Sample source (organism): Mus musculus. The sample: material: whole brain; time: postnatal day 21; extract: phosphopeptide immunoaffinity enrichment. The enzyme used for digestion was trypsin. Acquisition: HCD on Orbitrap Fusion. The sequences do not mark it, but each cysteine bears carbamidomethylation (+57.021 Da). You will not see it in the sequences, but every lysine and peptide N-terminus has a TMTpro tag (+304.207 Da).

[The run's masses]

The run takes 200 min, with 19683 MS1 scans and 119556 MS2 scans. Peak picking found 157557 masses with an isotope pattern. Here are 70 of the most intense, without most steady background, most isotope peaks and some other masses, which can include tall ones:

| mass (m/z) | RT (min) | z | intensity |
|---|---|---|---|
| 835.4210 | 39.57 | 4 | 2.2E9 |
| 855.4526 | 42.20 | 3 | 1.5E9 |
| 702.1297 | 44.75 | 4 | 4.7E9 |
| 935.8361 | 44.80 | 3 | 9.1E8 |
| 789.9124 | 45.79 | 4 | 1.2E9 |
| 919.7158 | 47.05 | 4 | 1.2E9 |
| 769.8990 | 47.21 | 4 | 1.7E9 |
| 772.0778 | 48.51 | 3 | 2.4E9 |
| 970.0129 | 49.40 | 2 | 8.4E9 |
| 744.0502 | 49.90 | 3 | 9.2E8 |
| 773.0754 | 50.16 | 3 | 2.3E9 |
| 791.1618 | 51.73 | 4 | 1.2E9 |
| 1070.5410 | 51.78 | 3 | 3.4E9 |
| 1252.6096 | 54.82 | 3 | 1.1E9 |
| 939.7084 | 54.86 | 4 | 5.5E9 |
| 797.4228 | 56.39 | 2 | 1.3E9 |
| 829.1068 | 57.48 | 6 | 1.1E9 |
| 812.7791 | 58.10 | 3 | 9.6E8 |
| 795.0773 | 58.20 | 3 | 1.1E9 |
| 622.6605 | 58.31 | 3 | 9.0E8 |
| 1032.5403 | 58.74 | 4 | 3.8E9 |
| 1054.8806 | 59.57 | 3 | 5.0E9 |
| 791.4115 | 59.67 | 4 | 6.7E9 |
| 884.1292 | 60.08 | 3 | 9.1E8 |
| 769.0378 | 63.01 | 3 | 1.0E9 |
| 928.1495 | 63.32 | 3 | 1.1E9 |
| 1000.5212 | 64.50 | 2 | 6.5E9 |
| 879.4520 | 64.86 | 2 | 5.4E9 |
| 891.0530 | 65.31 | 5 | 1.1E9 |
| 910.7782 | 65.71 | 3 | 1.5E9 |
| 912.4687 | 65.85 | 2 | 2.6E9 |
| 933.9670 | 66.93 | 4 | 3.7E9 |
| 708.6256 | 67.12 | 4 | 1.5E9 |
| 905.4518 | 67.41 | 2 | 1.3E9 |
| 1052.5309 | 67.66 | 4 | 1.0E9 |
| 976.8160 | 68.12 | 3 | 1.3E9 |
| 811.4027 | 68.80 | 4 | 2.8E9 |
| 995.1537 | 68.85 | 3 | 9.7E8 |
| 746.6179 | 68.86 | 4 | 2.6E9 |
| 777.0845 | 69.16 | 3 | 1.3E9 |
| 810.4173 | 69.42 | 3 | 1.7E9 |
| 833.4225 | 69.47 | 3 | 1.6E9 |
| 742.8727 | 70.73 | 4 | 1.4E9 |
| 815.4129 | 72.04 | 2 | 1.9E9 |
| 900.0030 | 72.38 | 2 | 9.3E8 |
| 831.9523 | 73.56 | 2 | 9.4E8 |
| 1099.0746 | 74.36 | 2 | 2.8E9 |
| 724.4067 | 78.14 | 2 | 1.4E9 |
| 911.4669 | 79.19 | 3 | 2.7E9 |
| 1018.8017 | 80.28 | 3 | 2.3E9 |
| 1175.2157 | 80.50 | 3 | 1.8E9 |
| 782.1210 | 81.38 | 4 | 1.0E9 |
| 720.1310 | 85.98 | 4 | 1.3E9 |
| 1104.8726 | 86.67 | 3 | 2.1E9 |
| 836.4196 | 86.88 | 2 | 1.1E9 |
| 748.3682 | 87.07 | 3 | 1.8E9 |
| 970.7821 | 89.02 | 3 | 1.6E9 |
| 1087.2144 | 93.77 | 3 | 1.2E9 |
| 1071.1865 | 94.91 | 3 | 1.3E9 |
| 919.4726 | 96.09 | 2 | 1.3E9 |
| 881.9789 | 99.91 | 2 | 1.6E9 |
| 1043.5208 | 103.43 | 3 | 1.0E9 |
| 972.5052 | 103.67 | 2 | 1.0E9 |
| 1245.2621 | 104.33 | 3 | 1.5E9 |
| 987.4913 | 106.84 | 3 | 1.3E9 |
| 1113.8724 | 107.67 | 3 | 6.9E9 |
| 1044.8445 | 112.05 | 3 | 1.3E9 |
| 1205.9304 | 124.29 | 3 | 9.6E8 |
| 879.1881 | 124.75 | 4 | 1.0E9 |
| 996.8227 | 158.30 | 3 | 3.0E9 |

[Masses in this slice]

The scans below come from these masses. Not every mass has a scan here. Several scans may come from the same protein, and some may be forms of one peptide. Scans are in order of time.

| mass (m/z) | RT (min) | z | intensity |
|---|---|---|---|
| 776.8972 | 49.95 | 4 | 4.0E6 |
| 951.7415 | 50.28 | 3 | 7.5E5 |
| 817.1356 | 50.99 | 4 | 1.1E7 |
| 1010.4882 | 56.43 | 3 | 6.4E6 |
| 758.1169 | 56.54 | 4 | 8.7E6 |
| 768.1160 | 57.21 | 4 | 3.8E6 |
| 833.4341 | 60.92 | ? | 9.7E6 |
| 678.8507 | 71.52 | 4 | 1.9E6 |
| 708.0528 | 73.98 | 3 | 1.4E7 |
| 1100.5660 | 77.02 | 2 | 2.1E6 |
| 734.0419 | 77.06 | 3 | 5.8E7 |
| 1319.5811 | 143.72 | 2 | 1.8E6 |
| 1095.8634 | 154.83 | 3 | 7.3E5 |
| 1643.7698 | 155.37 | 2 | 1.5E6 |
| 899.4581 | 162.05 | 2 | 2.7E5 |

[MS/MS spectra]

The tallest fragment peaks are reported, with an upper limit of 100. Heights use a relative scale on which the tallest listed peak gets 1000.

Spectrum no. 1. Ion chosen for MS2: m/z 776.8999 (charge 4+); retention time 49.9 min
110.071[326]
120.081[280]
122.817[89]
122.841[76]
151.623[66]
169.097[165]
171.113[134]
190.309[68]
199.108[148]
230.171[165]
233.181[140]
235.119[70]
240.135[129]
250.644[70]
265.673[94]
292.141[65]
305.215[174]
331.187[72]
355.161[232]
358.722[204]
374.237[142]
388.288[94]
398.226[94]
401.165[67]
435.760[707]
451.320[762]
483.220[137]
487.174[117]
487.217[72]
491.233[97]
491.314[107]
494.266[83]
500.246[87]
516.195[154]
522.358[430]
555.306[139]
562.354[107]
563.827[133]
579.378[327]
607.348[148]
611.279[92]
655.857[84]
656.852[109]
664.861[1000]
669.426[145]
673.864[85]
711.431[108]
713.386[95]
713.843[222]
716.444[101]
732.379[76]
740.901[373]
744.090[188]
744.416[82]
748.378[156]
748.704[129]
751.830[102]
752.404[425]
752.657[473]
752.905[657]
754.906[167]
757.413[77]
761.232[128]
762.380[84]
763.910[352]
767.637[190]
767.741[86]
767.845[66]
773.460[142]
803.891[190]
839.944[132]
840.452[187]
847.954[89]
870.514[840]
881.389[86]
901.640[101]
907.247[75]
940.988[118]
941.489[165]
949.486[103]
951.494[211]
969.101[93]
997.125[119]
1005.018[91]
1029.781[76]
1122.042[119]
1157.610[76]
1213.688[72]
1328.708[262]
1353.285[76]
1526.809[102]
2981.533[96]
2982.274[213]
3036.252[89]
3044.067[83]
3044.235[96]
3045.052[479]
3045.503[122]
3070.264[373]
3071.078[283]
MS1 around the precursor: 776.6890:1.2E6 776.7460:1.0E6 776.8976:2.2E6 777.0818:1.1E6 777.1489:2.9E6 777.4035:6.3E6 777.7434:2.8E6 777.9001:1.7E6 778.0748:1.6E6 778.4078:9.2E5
Assigned peaks:
m/z 451.320: y1
m/z 579.378: y2
m/z 716.444: y3
m/z 358.722: y3²⁺
m/z 773.460: y4
m/z 870.514: y5
m/z 435.760: y5²⁺
m/z 563.827: y7²⁺
m/z 656.852: y9²⁺
m/z 740.901: y11²⁺
m/z 494.266: y11³⁺
m/z 839.944: y13²⁺
m/z 940.988: y15²⁺
m/z 713.843: b10²⁺
m/z 762.380: b11²⁺
m/z 562.354: y2-NH3
m/z 555.306: y7-NH3²⁺
m/z 732.379: y11-NH3²⁺
m/z 611.279: b2-NH3
m/z 265.673: b2-H3PO4²⁺
m/z 1213.688: b9-H3PO4
m/z 607.348: b9-H3PO4²⁺
m/z 1328.708: b10-H3PO4
m/z 664.861: b10-H3PO4²⁺
m/z 713.386: b11-H3PO4²⁺
m/z 1526.809: b12-H3PO4
m/z 763.910: b12-H3PO4²⁺
m/z 803.891: b12-H2O²⁺
m/z 847.954: b14-H3PO4²⁺
m/z 1005.018: b17-H3PO4²⁺
m/z 752.404: precursor-H3PO4⁴⁺
m/z 169.097: internal-PA
m/z 171.113: internal-PT-CO
m/z 199.108: internal-PT
m/z 240.135: internal-PAA
m/z 292.141: internal-PGH
m/z 355.161: internal-PAAD
m/z 401.165: internal-SDPT
m/z 483.220: internal-PAADQ
m/z 110.071: Imm-H
m/z 305.215: whole tag
m/z 752.657: precursor-H3PO4⁴⁺ M+1
m/z 752.905: precursor-H3PO4⁴⁺ M+2
m/z 840.452: y13²⁺ M+1
m/z 941.489: y15²⁺ M+1
First choice: S[+79.9663]RPEVSALSDPTPAADQQPGHQK, probability 0.50 or SRPEVSALS[+79.9663]DPTPAADQQPGHQK, probability 0.30 or SRPEVS[+79.9663]ALSDPTPAADQQPGHQK, probability 0.15
From: Ankyrin repeat domain-containing protein 6 (Ankrd6, Q69ZU8)

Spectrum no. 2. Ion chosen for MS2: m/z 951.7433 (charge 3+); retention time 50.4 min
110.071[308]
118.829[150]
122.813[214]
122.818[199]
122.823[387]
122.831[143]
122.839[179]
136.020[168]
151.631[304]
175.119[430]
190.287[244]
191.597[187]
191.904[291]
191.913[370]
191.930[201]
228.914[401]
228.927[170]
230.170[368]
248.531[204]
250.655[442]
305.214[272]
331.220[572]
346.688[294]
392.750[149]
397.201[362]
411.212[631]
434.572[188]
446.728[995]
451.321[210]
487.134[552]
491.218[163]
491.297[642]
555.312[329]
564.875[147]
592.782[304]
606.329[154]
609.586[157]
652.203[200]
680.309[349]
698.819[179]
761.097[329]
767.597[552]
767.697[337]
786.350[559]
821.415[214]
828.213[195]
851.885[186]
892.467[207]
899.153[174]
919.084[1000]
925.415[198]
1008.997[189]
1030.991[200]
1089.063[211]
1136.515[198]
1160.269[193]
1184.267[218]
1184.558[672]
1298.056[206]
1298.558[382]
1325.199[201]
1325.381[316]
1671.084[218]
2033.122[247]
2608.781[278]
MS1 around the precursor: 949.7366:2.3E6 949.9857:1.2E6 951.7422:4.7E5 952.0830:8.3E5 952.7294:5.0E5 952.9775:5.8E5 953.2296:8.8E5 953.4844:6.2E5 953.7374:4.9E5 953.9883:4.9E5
Assigned peaks:
m/z 175.119: y1
m/z 331.220: y2
m/z 397.201: y6²⁺
m/z 555.312: b2
m/z 346.688: b3²⁺
m/z 821.415: b4
m/z 411.212: b4²⁺
m/z 446.728: b5²⁺
m/z 1184.558: b7
m/z 592.782: b7²⁺
m/z 698.819: b9²⁺
m/z 680.309: y12-H3PO4²⁺
m/z 786.350: y14-H3PO4²⁺
m/z 919.084: precursor-H3PO4³⁺
m/z 110.071: Imm-H
m/z 305.214: whole tag
First choice: SYHEAYEPDYGGGYS[+79.9663]PSYDRR, probability 0.85 or other, probability 0.15
From: Tight junction protein 2 (Tjp2, Q9Z0U1)

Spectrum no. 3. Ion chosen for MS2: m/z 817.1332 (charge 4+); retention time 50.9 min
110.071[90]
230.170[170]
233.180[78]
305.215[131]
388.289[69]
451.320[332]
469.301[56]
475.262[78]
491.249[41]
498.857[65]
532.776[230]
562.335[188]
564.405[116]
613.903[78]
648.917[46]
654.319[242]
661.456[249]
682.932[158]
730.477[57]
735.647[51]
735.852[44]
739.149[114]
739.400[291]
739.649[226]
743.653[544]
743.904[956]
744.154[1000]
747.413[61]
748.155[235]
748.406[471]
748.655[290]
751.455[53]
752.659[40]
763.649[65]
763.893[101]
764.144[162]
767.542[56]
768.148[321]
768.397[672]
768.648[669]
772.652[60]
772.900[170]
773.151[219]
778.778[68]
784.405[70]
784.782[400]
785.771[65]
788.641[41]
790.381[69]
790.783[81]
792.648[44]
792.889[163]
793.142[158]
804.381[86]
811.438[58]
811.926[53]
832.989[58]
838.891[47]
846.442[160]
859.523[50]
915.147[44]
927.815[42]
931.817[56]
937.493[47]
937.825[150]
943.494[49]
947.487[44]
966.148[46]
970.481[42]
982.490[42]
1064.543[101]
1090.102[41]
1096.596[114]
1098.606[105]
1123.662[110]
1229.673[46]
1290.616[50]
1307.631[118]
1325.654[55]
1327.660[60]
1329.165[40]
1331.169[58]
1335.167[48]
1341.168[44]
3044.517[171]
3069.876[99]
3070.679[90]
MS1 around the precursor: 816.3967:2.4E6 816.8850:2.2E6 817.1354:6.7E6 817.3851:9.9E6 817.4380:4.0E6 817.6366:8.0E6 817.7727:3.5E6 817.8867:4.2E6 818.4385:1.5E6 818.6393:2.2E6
Assigned peaks:
m/z 451.320: y1
m/z 564.405: y2
m/z 498.857: y3²⁺
m/z 613.903: y5²⁺
m/z 475.262: b5-H3PO4²⁺
m/z 1064.543: b6-H3PO4
m/z 532.776: b6-H3PO4²⁺
m/z 1307.631: b8-H3PO4
m/z 654.319: b8-H3PO4²⁺
m/z 735.852: b9-H3PO4²⁺
m/z 804.381: b10-H3PO4²⁺
m/z 792.648: precursor-H3PO4⁴⁺
m/z 110.071: Imm-H
m/z 305.215: whole tag
First choice: RQQYS[+79.9663]DQDYHS[+79.9663]S[+79.9663]TEKLK, probability 0.60 or other, probability 0.40
From: Tight junction protein 2 (Tjp2, Q9Z0U1), if the peptide is right

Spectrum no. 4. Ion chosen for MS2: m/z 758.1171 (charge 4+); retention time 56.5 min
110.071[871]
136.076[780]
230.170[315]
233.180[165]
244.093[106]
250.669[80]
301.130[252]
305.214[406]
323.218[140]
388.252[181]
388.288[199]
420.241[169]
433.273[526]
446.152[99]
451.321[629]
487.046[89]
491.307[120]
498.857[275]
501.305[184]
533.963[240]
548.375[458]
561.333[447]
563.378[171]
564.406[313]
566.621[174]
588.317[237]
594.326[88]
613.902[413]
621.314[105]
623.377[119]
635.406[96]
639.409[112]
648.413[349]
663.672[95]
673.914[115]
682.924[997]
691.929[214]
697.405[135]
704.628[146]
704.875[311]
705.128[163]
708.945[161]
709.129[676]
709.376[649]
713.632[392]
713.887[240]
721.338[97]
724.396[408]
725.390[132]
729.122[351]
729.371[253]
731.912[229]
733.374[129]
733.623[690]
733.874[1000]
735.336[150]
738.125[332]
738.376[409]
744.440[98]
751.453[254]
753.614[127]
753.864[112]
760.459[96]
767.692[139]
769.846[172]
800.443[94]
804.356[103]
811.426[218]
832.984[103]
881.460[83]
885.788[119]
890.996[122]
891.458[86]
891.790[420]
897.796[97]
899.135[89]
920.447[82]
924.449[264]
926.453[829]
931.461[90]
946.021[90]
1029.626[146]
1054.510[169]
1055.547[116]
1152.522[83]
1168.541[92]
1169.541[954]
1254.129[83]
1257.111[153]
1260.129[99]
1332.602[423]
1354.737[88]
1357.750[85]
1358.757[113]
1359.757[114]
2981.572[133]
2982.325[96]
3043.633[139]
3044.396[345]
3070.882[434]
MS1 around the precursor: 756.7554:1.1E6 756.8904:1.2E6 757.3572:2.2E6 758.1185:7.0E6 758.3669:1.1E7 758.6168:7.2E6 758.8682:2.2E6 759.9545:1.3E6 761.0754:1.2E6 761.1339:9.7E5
Assigned peaks:
m/z 451.321: y1
m/z 564.406: y2
m/z 498.857: y3²⁺
m/z 563.378: y4²⁺
m/z 613.902: y5²⁺
m/z 697.405: y6²⁺
m/z 566.621: y8³⁺
m/z 433.273: b1
m/z 561.333: b2
m/z 724.396: b3
m/z 811.426: b4
m/z 926.453: b5
m/z 1054.510: b6
m/z 1169.541: b7
m/z 1332.602: b8
m/z 735.336: b9²⁺
m/z 648.413: y6-H3PO4²⁺
m/z 731.912: y7-H3PO4²⁺
m/z 800.443: y8-H3PO4²⁺
m/z 1152.522: b7-NH3
m/z 769.846: b10-H3PO4²⁺
m/z 733.623: precursor-H3PO4⁴⁺
m/z 753.614: precursor-H2O⁴⁺
m/z 753.864: precursor-NH3⁴⁺
m/z 446.152: internal-SDQD
m/z 110.071: Imm-H
m/z 136.076: Imm-Y
m/z 305.214: whole tag
m/z 733.874: precursor-H3PO4⁴⁺ M+1
First choice: QQYSDQDYHS[+79.9663]S[+79.9663]TEKLK, probability 0.80 or QQYSDQDYHS[+79.9663]ST[+79.9663]EKLK, probability 0.15
From: Tight junction protein 2 (Tjp2, Q9Z0U1)

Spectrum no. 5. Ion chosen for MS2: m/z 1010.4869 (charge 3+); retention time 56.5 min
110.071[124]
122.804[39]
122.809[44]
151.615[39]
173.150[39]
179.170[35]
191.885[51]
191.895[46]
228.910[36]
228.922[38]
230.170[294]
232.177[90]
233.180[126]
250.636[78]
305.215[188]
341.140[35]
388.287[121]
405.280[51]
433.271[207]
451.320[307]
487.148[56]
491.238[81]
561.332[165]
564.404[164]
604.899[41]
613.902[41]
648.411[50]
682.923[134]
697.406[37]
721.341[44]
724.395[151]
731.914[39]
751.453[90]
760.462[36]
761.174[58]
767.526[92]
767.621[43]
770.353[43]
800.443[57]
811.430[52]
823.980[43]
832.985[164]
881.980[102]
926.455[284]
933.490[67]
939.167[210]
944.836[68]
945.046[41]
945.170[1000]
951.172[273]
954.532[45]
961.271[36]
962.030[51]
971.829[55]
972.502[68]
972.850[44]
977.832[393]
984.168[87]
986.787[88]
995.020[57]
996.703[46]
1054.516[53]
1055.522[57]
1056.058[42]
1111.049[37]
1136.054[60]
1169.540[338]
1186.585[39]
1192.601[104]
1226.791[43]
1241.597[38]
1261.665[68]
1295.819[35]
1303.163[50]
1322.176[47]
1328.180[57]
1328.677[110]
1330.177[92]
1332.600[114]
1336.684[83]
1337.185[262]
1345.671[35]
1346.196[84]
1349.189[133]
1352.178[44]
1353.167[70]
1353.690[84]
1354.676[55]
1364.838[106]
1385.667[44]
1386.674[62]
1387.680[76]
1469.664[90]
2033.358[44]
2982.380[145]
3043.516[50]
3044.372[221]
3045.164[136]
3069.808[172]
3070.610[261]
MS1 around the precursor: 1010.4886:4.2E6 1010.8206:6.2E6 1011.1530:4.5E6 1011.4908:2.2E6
Assigned peaks:
m/z 451.320: y1
m/z 564.404: y2
m/z 996.703: y3
m/z 1226.791: y5
m/z 613.902: y5²⁺
m/z 697.406: y6²⁺
m/z 433.271: b1
m/z 561.332: b2
m/z 724.395: b3
m/z 811.430: b4
m/z 926.455: b5
m/z 1054.516: b6
m/z 1169.540: b7
m/z 1332.600: b8
m/z 1469.664: b9
m/z 604.899: y5-H2O²⁺
m/z 1295.819: y6-H3PO4
m/z 648.411: y6-H3PO4²⁺
m/z 731.914: y7-H3PO4²⁺
m/z 800.443: y8-H3PO4²⁺
m/z 881.980: y9-H3PO4²⁺
m/z 405.280: a1
m/z 977.832: precursor-H3PO4³⁺
m/z 110.071: Imm-H
m/z 305.215: whole tag
m/z 1055.522: b6 M+1
First choice: QQYSDQDYHS[+79.9663]S[+79.9663]TEKLK, probability 0.95
From: Tight junction protein 2 (Tjp2, Q9Z0U1)

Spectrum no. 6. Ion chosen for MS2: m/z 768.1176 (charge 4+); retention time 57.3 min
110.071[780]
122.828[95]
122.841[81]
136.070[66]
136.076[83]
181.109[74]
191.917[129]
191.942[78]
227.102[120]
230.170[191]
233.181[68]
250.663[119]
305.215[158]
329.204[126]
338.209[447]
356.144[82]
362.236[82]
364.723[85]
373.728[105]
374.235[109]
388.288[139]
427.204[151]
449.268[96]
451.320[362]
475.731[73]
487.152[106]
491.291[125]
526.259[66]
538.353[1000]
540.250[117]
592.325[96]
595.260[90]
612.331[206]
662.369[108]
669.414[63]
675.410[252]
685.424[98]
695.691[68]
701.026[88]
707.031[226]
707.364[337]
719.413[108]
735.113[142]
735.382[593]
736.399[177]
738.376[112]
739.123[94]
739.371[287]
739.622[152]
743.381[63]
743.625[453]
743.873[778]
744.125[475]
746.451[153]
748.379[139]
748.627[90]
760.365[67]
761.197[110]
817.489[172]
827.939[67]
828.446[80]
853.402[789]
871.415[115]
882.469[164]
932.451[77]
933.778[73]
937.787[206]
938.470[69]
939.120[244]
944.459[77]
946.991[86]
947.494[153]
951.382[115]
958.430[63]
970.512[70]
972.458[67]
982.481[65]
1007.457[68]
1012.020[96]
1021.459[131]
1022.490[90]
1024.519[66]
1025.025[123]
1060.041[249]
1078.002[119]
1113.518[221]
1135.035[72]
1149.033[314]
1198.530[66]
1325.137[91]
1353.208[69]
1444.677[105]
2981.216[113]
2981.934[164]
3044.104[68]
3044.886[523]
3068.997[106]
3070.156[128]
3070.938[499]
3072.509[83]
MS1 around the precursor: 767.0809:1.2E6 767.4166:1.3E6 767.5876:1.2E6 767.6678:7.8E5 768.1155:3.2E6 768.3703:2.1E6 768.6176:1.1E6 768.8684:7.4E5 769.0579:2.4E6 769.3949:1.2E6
Assigned peaks:
m/z 451.320: y1
m/z 538.353: y2
m/z 675.410: y3
m/z 338.209: y3²⁺
m/z 746.451: y4
m/z 373.728: y4²⁺
m/z 817.489: y5
m/z 882.469: y12²⁺
m/z 946.991: y13²⁺
m/z 1060.041: y15²⁺
m/z 707.031: y15³⁺
m/z 362.236: b1
m/z 449.268: b2
m/z 612.331: b3
m/z 951.382: b6
m/z 329.204: y3-H2O²⁺
m/z 364.723: y4-H2O²⁺
m/z 738.376: b5-H3PO4
m/z 853.402: b6-H3PO4
m/z 1021.459: b15-H3PO4²⁺
m/z 1078.002: b16-H3PO4²⁺
m/z 1113.518: b17-H3PO4²⁺
m/z 1149.033: b18-H3PO4²⁺
m/z 743.625: precursor-H3PO4⁴⁺
m/z 227.102: internal-PE
m/z 356.144: internal-PEE
m/z 110.071: Imm-H
m/z 136.076: Imm-Y
m/z 305.215: whole tag
m/z 707.364: y15³⁺ M+1
m/z 743.873: precursor-H3PO4⁴⁺ M+1
m/z 744.125: precursor-H3PO4⁴⁺ M+2
m/z 947.494: y13²⁺ M+1
First choice: GSYGS[+79.9663]DPEEEEYRQQLAAHSK, probability 0.99
From: Tight junction protein 2 (Tjp2, Q9Z0U1)

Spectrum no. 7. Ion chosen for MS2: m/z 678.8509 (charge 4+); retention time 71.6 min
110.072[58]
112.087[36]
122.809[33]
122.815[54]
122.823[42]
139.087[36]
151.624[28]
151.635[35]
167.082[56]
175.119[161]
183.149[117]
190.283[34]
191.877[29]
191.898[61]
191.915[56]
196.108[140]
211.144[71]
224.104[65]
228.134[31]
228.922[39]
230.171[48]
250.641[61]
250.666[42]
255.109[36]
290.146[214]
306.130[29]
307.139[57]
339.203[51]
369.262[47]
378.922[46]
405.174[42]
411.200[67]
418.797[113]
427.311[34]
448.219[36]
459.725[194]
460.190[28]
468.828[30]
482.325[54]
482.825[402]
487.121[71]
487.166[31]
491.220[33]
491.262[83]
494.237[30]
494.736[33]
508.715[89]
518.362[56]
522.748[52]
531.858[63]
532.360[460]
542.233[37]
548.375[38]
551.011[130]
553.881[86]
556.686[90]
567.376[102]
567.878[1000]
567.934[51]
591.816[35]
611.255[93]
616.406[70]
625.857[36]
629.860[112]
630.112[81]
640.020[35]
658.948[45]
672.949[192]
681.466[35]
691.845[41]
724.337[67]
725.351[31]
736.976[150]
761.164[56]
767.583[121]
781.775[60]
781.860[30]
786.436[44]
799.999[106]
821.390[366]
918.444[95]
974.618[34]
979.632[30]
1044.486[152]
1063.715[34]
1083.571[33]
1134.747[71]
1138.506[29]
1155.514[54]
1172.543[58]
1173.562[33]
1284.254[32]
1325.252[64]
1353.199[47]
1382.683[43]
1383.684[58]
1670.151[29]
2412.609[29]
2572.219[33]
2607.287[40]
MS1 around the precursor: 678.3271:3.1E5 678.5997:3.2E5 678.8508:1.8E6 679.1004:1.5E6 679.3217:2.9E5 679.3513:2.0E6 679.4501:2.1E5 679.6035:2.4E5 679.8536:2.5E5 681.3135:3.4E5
Assigned peaks:
m/z 175.119: y1
m/z 290.146: y2
m/z 405.174: y3
m/z 542.233: y4
m/z 460.190: y7²⁺
m/z 508.715: y8²⁺
m/z 369.262: b1²⁺
m/z 418.797: b2²⁺
m/z 482.825: b3²⁺
m/z 1063.715: b4
m/z 532.360: b4²⁺
m/z 1134.747: b5
m/z 567.878: b5²⁺
m/z 616.406: b6²⁺
m/z 672.949: b7²⁺
m/z 736.976: b8²⁺
m/z 611.255: y5-H3PO4
m/z 306.130: y5-H3PO4²⁺
m/z 724.337: y6-H3PO4
m/z 821.390: y7-H3PO4
m/z 411.200: y7-H3PO4²⁺
m/z 918.444: y8-H3PO4
m/z 459.725: y8-H3PO4²⁺
m/z 799.999: b10-H3PO4²⁺
m/z 183.149: internal-PL-CO
m/z 211.144: internal-PL
m/z 228.134: internal-VQ
m/z 339.203: internal-PLQ
m/z 110.072: Imm-H
m/z 112.087: Imm-R-NH3
First choice: KVQVAPLQGS[+79.9663]PPLS[+79.9663]HDDR, probability 0.99
From: Tight junction protein 2 (Tjp2, Q9Z0U1)

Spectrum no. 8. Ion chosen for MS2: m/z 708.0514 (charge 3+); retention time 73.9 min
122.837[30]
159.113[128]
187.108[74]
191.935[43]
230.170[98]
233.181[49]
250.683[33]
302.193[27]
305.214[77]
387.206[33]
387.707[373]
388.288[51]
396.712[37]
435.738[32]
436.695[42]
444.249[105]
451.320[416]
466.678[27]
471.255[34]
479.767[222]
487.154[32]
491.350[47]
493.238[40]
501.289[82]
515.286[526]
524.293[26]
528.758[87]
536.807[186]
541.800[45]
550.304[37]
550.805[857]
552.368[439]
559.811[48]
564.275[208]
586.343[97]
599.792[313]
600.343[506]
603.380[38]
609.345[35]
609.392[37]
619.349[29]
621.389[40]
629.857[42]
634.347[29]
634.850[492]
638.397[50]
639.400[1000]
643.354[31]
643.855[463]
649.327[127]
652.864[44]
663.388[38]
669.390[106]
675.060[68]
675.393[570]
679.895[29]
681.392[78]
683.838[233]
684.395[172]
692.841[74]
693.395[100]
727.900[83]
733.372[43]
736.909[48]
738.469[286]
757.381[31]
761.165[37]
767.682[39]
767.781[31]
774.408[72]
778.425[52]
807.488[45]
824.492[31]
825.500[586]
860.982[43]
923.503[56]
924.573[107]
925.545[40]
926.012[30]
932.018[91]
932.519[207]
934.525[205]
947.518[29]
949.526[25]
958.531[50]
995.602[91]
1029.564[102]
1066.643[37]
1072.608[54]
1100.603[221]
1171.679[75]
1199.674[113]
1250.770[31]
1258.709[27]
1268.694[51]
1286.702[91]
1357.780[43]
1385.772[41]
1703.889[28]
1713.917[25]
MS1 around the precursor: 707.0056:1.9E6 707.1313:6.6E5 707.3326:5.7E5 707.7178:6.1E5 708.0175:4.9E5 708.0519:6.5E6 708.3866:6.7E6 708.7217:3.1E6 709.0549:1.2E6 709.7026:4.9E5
Assigned peaks:
m/z 451.320: y1
m/z 552.368: y2
m/z 639.400: y3
m/z 738.469: y4
m/z 825.500: y5
m/z 924.573: y6
m/z 995.602: y7
m/z 1066.643: y8
m/z 1250.770: y10
m/z 436.695: b4²⁺
m/z 493.238: b5²⁺
m/z 528.758: b6²⁺
m/z 564.275: b7²⁺
m/z 599.792: b8²⁺
m/z 649.327: b9²⁺
m/z 692.841: b10²⁺
m/z 621.389: y3-H2O
m/z 807.488: y5-H2O
m/z 774.408: b4-H3PO4
m/z 387.707: b4-H3PO4²⁺
m/z 444.249: b5-H3PO4²⁺
m/z 958.531: b6-H3PO4
m/z 479.767: b6-H3PO4²⁺
m/z 1029.564: b7-H3PO4
m/z 515.286: b7-H3PO4²⁺
m/z 1100.603: b8-H3PO4
m/z 550.805: b8-H3PO4²⁺
m/z 1199.674: b9-H3PO4
m/z 600.343: b9-H3PO4²⁺
m/z 1286.702: b10-H3PO4
m/z 643.855: b10-H3PO4²⁺
m/z 683.838: b10-H2O²⁺
m/z 1385.772: b11-H3PO4
m/z 693.395: b11-H3PO4²⁺
m/z 733.372: b11-H2O²⁺
m/z 736.909: b12-H3PO4²⁺
m/z 675.393: precursor-H3PO4³⁺
m/z 159.113: internal-VS-CO
m/z 187.108: internal-VS
m/z 305.214: whole tag
First choice: S[+79.9663]REDLAAAVSVSTK, probability 0.99
From: Tight junction protein 2 (Tjp2, Q9Z0U1)

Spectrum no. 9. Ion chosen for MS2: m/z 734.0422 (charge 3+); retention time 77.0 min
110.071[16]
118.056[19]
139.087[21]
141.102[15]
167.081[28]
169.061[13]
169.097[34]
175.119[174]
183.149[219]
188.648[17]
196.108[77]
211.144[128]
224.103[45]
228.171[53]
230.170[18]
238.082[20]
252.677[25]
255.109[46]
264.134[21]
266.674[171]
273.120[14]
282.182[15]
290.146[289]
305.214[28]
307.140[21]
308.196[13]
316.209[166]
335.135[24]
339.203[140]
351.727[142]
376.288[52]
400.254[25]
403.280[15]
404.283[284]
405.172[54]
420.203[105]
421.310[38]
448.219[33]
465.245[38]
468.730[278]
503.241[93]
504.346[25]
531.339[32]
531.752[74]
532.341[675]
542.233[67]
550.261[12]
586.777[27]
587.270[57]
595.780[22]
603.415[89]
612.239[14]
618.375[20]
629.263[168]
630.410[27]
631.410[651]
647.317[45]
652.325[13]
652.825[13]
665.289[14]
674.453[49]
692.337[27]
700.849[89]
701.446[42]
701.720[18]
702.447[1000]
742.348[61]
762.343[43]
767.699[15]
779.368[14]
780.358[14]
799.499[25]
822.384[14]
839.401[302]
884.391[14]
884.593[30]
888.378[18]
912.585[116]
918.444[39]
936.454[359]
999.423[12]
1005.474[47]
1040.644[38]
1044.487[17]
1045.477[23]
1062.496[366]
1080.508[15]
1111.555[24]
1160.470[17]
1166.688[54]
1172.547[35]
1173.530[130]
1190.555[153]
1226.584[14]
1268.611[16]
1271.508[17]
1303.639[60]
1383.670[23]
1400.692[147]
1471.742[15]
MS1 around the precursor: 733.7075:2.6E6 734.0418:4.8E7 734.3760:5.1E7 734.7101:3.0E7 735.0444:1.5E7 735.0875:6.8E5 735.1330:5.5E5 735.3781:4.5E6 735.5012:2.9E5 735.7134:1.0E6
Compared with scan 7, this peptide measures about 512.27 Da lighter. The peaks in common include scan 7's y1, y2, y3 and y4.
Assigned peaks:
m/z 175.119: y1
m/z 290.146: y2
m/z 405.172: y3
m/z 542.233: y4
m/z 629.263: y5
m/z 742.348: y6
m/z 839.401: y7
m/z 420.203: y7²⁺
m/z 936.454: y8
m/z 468.730: y8²⁺
m/z 1160.470: y10
m/z 404.283: b1
m/z 532.341: b2
m/z 631.410: b3
m/z 702.447: b4
m/z 799.499: b5
m/z 912.585: b6
m/z 1040.644: b7
m/z 273.120: y2-NH3
m/z 612.239: y5-NH3
m/z 918.444: y8-H2O
m/z 1005.474: y9-H3PO4
m/z 503.241: y9-H3PO4²⁺
m/z 1062.496: y10-H3PO4
m/z 531.752: y10-H3PO4²⁺
m/z 1190.555: y11-H3PO4
m/z 1271.508: y11-NH3
m/z 595.780: y11-H3PO4²⁺
m/z 1303.639: y12-H3PO4
m/z 652.325: y12-H3PO4²⁺
m/z 1400.692: y13-H3PO4
m/z 700.849: y13-H3PO4²⁺
m/z 1166.688: b9-H3PO4
m/z 376.288: a1
m/z 504.346: a2
m/z 603.415: a3
m/z 674.453: a4
m/z 884.593: a6
m/z 141.102: internal-AP-CO
m/z 169.097: internal-AP
m/z 183.149: internal-PL-CO
m/z 211.144: internal-PL
m/z 282.182: internal-APL
m/z 308.196: internal-PPL
m/z 339.203: internal-PLQ
m/z 550.261: internal-PLSHD
m/z 647.317: internal-PPLSHD
m/z 665.289: internal-PLSHDD
m/z 110.071: Imm-H
m/z 305.214: whole tag
m/z 652.825: y12-H3PO4²⁺ M+1
First choice: VQVAPLQGS[+79.9663]PPLSHDDR, probability 0.99
From: Tight junction protein 2 (Tjp2, Q9Z0U1)

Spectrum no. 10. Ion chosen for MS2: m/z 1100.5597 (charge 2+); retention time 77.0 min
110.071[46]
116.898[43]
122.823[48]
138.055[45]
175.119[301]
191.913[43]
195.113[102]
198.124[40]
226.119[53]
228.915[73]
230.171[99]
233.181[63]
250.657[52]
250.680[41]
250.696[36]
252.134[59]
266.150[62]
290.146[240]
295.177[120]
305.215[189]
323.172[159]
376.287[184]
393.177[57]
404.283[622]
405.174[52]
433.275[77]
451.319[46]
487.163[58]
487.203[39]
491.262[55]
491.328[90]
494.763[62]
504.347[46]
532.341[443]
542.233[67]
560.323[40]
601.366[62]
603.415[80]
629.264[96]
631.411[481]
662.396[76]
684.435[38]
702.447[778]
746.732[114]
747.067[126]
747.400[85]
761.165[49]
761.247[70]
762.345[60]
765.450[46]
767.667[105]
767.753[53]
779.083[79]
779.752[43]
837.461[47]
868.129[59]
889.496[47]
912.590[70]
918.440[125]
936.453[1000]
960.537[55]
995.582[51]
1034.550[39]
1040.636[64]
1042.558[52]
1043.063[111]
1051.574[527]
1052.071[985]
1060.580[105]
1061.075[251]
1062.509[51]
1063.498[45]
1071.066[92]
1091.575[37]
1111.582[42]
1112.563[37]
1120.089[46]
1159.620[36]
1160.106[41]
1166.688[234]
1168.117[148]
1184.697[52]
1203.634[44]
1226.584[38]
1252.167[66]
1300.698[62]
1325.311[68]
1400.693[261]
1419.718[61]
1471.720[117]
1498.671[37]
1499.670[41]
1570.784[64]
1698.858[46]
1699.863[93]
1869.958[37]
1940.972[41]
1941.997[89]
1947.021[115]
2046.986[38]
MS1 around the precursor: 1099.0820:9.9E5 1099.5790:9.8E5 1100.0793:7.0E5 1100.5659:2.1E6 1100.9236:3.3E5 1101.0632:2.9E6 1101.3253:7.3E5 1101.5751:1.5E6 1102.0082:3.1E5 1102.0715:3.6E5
The same neutral mass as scan 9, in a different charge state and at about the same time. Shared peaks include that scan's b6, b7, y1, y2, y3, y4, y5 and y8.
Assigned peaks:
m/z 175.119: y1
m/z 290.146: y2
m/z 405.174: y3
m/z 542.233: y4
m/z 629.264: y5
m/z 936.453: y8
m/z 1498.671: y13
m/z 404.283: b1
m/z 532.341: b2
m/z 631.411: b3
m/z 702.447: b4
m/z 912.590: b6
m/z 1040.636: b7
m/z 918.440: y8-H2O
m/z 1400.693: y13-H3PO4
m/z 1471.720: y14-H3PO4
m/z 1570.784: y15-H3PO4
m/z 1698.858: y16-H3PO4
m/z 684.435: b4-H2O
m/z 1166.688: b9-H3PO4
m/z 376.287: a1
m/z 504.347: a2
m/z 603.415: a3
m/z 1051.574: precursor-H3PO4²⁺
m/z 195.113: internal-PP
m/z 110.071: Imm-H
m/z 305.215: whole tag
m/z 1052.071: precursor-H3PO4²⁺ M+1
m/z 1499.670: y13 M+1
m/z 1699.863: y16-H3PO4 M+1
First choice: VQVAPLQGS[+79.9663]PPLSHDDR, probability 0.99
From: Tight junction protein 2 (Tjp2, Q9Z0U1)

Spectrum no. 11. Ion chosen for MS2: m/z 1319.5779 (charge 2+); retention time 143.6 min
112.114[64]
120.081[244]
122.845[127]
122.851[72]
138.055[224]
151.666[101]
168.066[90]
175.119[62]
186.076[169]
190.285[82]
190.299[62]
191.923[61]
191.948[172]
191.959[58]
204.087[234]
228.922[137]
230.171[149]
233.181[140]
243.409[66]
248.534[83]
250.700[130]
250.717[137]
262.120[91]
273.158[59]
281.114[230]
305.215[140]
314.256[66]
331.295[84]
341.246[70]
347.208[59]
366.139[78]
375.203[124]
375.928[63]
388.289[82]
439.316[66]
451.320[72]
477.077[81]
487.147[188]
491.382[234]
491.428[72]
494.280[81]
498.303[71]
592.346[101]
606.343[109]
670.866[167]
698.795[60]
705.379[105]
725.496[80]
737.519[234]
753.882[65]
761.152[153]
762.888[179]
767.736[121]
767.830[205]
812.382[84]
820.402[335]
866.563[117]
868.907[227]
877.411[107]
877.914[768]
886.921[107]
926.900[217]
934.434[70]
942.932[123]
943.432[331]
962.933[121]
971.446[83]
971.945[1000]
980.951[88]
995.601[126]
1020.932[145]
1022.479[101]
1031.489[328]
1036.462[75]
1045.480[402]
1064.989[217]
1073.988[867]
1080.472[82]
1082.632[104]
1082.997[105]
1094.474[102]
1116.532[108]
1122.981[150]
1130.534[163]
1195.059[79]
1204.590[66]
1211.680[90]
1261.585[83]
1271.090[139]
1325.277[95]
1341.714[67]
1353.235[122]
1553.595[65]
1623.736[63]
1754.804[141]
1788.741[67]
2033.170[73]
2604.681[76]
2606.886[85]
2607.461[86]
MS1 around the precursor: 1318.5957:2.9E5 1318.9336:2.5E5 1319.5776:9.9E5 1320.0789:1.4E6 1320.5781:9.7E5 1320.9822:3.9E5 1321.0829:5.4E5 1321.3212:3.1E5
Assigned peaks:
m/z 281.114: y2
m/z 737.519: b1
m/z 866.563: b2
m/z 995.601: b3
m/z 1082.632: b4
m/z 1211.680: b5
m/z 926.900: b10²⁺
m/z 1020.932: b12²⁺
m/z 1094.474: b13²⁺
m/z 1122.981: b14²⁺
m/z 762.888: b8-H3PO4²⁺
m/z 820.402: b9-H3PO4²⁺
m/z 1754.804: b10-H3PO4
m/z 877.914: b10-H3PO4²⁺
m/z 943.432: b11-H3PO4²⁺
m/z 971.945: b12-H3PO4²⁺
m/z 1045.480: b13-H3PO4²⁺
m/z 1073.988: b14-H3PO4²⁺
m/z 1130.534: b15-H3PO4²⁺
m/z 262.120: internal-GFG
m/z 375.203: internal-GFGL
m/z 120.081: Imm-F
m/z 305.215: whole tag
First choice: KEESEES[+79.9663]DDDMGFGLFD, probability 0.99
From: Large ribosomal subunit protein P2 (Rplp2, P99027)

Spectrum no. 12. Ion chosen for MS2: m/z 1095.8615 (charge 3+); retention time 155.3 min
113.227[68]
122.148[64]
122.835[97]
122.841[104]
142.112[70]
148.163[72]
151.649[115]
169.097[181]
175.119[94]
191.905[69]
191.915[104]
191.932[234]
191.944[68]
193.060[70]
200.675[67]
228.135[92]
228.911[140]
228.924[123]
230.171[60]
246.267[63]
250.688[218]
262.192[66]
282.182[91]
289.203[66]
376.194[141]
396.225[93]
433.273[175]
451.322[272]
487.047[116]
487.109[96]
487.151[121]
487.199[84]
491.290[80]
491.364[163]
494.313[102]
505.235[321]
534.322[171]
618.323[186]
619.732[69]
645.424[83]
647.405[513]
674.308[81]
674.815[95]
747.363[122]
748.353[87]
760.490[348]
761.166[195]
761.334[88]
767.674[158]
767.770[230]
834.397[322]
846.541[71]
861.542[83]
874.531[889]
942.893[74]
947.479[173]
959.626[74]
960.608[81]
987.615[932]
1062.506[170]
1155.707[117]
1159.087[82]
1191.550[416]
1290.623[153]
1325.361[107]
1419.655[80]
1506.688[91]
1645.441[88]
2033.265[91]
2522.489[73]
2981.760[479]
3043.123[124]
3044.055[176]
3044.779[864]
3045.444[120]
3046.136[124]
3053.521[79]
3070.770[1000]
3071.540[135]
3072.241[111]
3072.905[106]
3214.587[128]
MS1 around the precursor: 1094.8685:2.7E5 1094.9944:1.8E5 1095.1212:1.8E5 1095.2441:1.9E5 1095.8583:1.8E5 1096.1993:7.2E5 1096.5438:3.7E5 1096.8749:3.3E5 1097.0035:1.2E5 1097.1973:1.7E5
Assigned peaks:
m/z 175.119: y1
m/z 376.194: y3
m/z 505.235: y4
m/z 618.323: y5
m/z 747.363: y6
m/z 834.397: y7
m/z 947.479: y8
m/z 1062.506: y9
m/z 1191.550: y10
m/z 1290.623: y11
m/z 1419.655: y12
m/z 1506.688: y13
m/z 433.273: b1
m/z 534.322: b2
m/z 647.405: b3
m/z 760.490: b4
m/z 874.531: b5
m/z 987.615: b6
m/z 1155.707: b8
m/z 846.541: a5
m/z 959.626: a6
m/z 282.182: internal-IPA
m/z 396.225: internal-NIPA
First choice: QTLINIPALNDS[+79.9663]DSEVEDISEIESNR, probability 0.95 or QTLINIPALNDSDS[+79.9663]EVEDISEIESNR, probability 0.05
From: Tight junction protein 2 (Tjp2, Q9Z0U1)

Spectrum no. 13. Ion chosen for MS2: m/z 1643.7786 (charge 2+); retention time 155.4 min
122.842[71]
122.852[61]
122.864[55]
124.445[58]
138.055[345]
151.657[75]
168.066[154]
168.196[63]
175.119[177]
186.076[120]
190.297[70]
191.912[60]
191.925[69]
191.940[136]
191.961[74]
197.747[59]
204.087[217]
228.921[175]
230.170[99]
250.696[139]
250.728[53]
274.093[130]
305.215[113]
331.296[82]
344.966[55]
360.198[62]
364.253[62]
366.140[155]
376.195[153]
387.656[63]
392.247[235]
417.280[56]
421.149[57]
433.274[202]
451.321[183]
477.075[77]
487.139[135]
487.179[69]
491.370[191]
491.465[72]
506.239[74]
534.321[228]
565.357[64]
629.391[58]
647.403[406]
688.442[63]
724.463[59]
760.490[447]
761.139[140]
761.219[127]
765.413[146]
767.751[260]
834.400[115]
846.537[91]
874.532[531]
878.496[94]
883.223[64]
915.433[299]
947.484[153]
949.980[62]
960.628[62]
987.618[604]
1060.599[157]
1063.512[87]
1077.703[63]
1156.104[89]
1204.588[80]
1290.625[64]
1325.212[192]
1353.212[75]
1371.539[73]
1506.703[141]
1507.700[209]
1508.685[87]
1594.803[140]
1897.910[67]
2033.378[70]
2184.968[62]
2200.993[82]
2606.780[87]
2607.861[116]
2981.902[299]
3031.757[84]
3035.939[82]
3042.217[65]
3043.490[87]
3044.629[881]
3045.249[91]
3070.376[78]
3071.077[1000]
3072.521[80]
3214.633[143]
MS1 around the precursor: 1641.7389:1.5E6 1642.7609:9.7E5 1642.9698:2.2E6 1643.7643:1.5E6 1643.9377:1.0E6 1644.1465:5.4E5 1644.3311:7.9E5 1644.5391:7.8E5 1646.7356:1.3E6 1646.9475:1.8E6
Assigned peaks:
m/z 175.119: y1
m/z 376.195: y3
m/z 834.400: y7
m/z 947.484: y8
m/z 1290.625: y11
m/z 1506.703: y13
m/z 433.274: b1
m/z 534.321: b2
m/z 647.403: b3
m/z 760.490: b4
m/z 874.532: b5
m/z 987.618: b6
m/z 2200.993: y20-H3PO4
m/z 629.391: b3-H2O
m/z 846.537: a5
m/z 305.215: whole tag
m/z 1507.700: y13 M+1
First choice: QTLINIPALNDS[+79.9663]DSEVEDISEIESNR at M+1, probability 0.75 or QTLINIPALN[+0.9840]DS[+79.9663]DSEVEDISEIESNR, probability 0.10
From: Tight junction protein 2 (Tjp2, Q9Z0U1)

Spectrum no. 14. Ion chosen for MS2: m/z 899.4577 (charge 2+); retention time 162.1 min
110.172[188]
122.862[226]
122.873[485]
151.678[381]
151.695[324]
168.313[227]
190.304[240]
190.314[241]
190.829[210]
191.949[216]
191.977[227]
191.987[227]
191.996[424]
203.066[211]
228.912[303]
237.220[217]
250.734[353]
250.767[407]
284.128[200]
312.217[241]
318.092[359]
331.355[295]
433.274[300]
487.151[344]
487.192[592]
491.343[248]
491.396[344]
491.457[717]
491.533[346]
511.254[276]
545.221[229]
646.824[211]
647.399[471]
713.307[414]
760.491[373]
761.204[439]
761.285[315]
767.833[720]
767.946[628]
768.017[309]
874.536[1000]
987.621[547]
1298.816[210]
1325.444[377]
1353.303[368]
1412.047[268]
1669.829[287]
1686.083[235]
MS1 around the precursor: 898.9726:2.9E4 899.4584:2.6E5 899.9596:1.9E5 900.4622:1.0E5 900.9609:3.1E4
Compared with scan 12, this peptide measures about 1487.66 Da lighter. The peaks in common include scan 12's b1, b3, b4, b5 and b6.
Assigned peaks:
m/z 433.274: b1
m/z 647.399: b3
m/z 760.491: b4
m/z 874.536: b5
m/z 987.621: b6
m/z 203.066: y2-H3PO4
m/z 318.092: y3-H3PO4
m/z 545.221: y5-H3PO4
m/z 713.307: y7-H3PO4
m/z 511.254: internal-PALND
First choice: QTLINIPALNDS[+79.9663]D, probability 0.99
From: Tight junction protein 2 (Tjp2, Q9Z0U1)

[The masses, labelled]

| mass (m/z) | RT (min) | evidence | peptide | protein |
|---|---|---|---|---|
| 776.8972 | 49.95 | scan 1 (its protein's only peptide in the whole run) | S[+79.9663]RPEVSALSDPTPAADQQPGHQK (site uncertain) | Ankrd6 (rests on one peptide) |
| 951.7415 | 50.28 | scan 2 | SYHEAYEPDYGGGYS[+79.9663]PSYDRR | Tjp2 |
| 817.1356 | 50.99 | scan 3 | RQQYS[+79.9663]DQDYHS[+79.9663]S[+79.9663]TEKLK (uncertain) | Tjp2, if the peptide is right |
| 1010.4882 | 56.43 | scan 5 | QQYSDQDYHS[+79.9663]S[+79.9663]TEKLK | Tjp2 |
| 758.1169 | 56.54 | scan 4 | QQYSDQDYHS[+79.9663]S[+79.9663]TEKLK (site uncertain) | Tjp2 |
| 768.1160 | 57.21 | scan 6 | GSYGS[+79.9663]DPEEEEYRQQLAAHSK | Tjp2 |
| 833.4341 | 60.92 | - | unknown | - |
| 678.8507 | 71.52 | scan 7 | KVQVAPLQGS[+79.9663]PPLS[+79.9663]HDDR | Tjp2 |
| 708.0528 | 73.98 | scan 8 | S[+79.9663]REDLAAAVSVSTK | Tjp2 |
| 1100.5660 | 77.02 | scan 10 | VQVAPLQGS[+79.9663]PPLSHDDR | Tjp2 |
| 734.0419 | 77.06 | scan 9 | VQVAPLQGS[+79.9663]PPLSHDDR | Tjp2 |
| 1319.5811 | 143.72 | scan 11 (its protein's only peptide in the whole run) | KEESEES[+79.9663]DDDMGFGLFD | Rplp2 (rests on one peptide) |
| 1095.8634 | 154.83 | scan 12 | QTLINIPALNDS[+79.9663]DSEVEDISEIESNR (site uncertain) | Tjp2 |
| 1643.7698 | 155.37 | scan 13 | QTLINIPALNDS[+79.9663]DSEVEDISEIESNR at M+1 (uncertain) | Tjp2 |
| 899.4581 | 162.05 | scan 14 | QTLINIPALNDS[+79.9663]D | Tjp2 |

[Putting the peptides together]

- Scans 2, 4, 5, 6, 7, 8, 9, 10, 12, 13 and 14: 8 peptides of Tight junction protein 2 (Tjp2, Q9Z0U1). These scans cover residues 98-115, 225-245, 367-392, 401-416, 684-697 and 1132-1152 of its 1167 residues. Scan 3 may belong here too.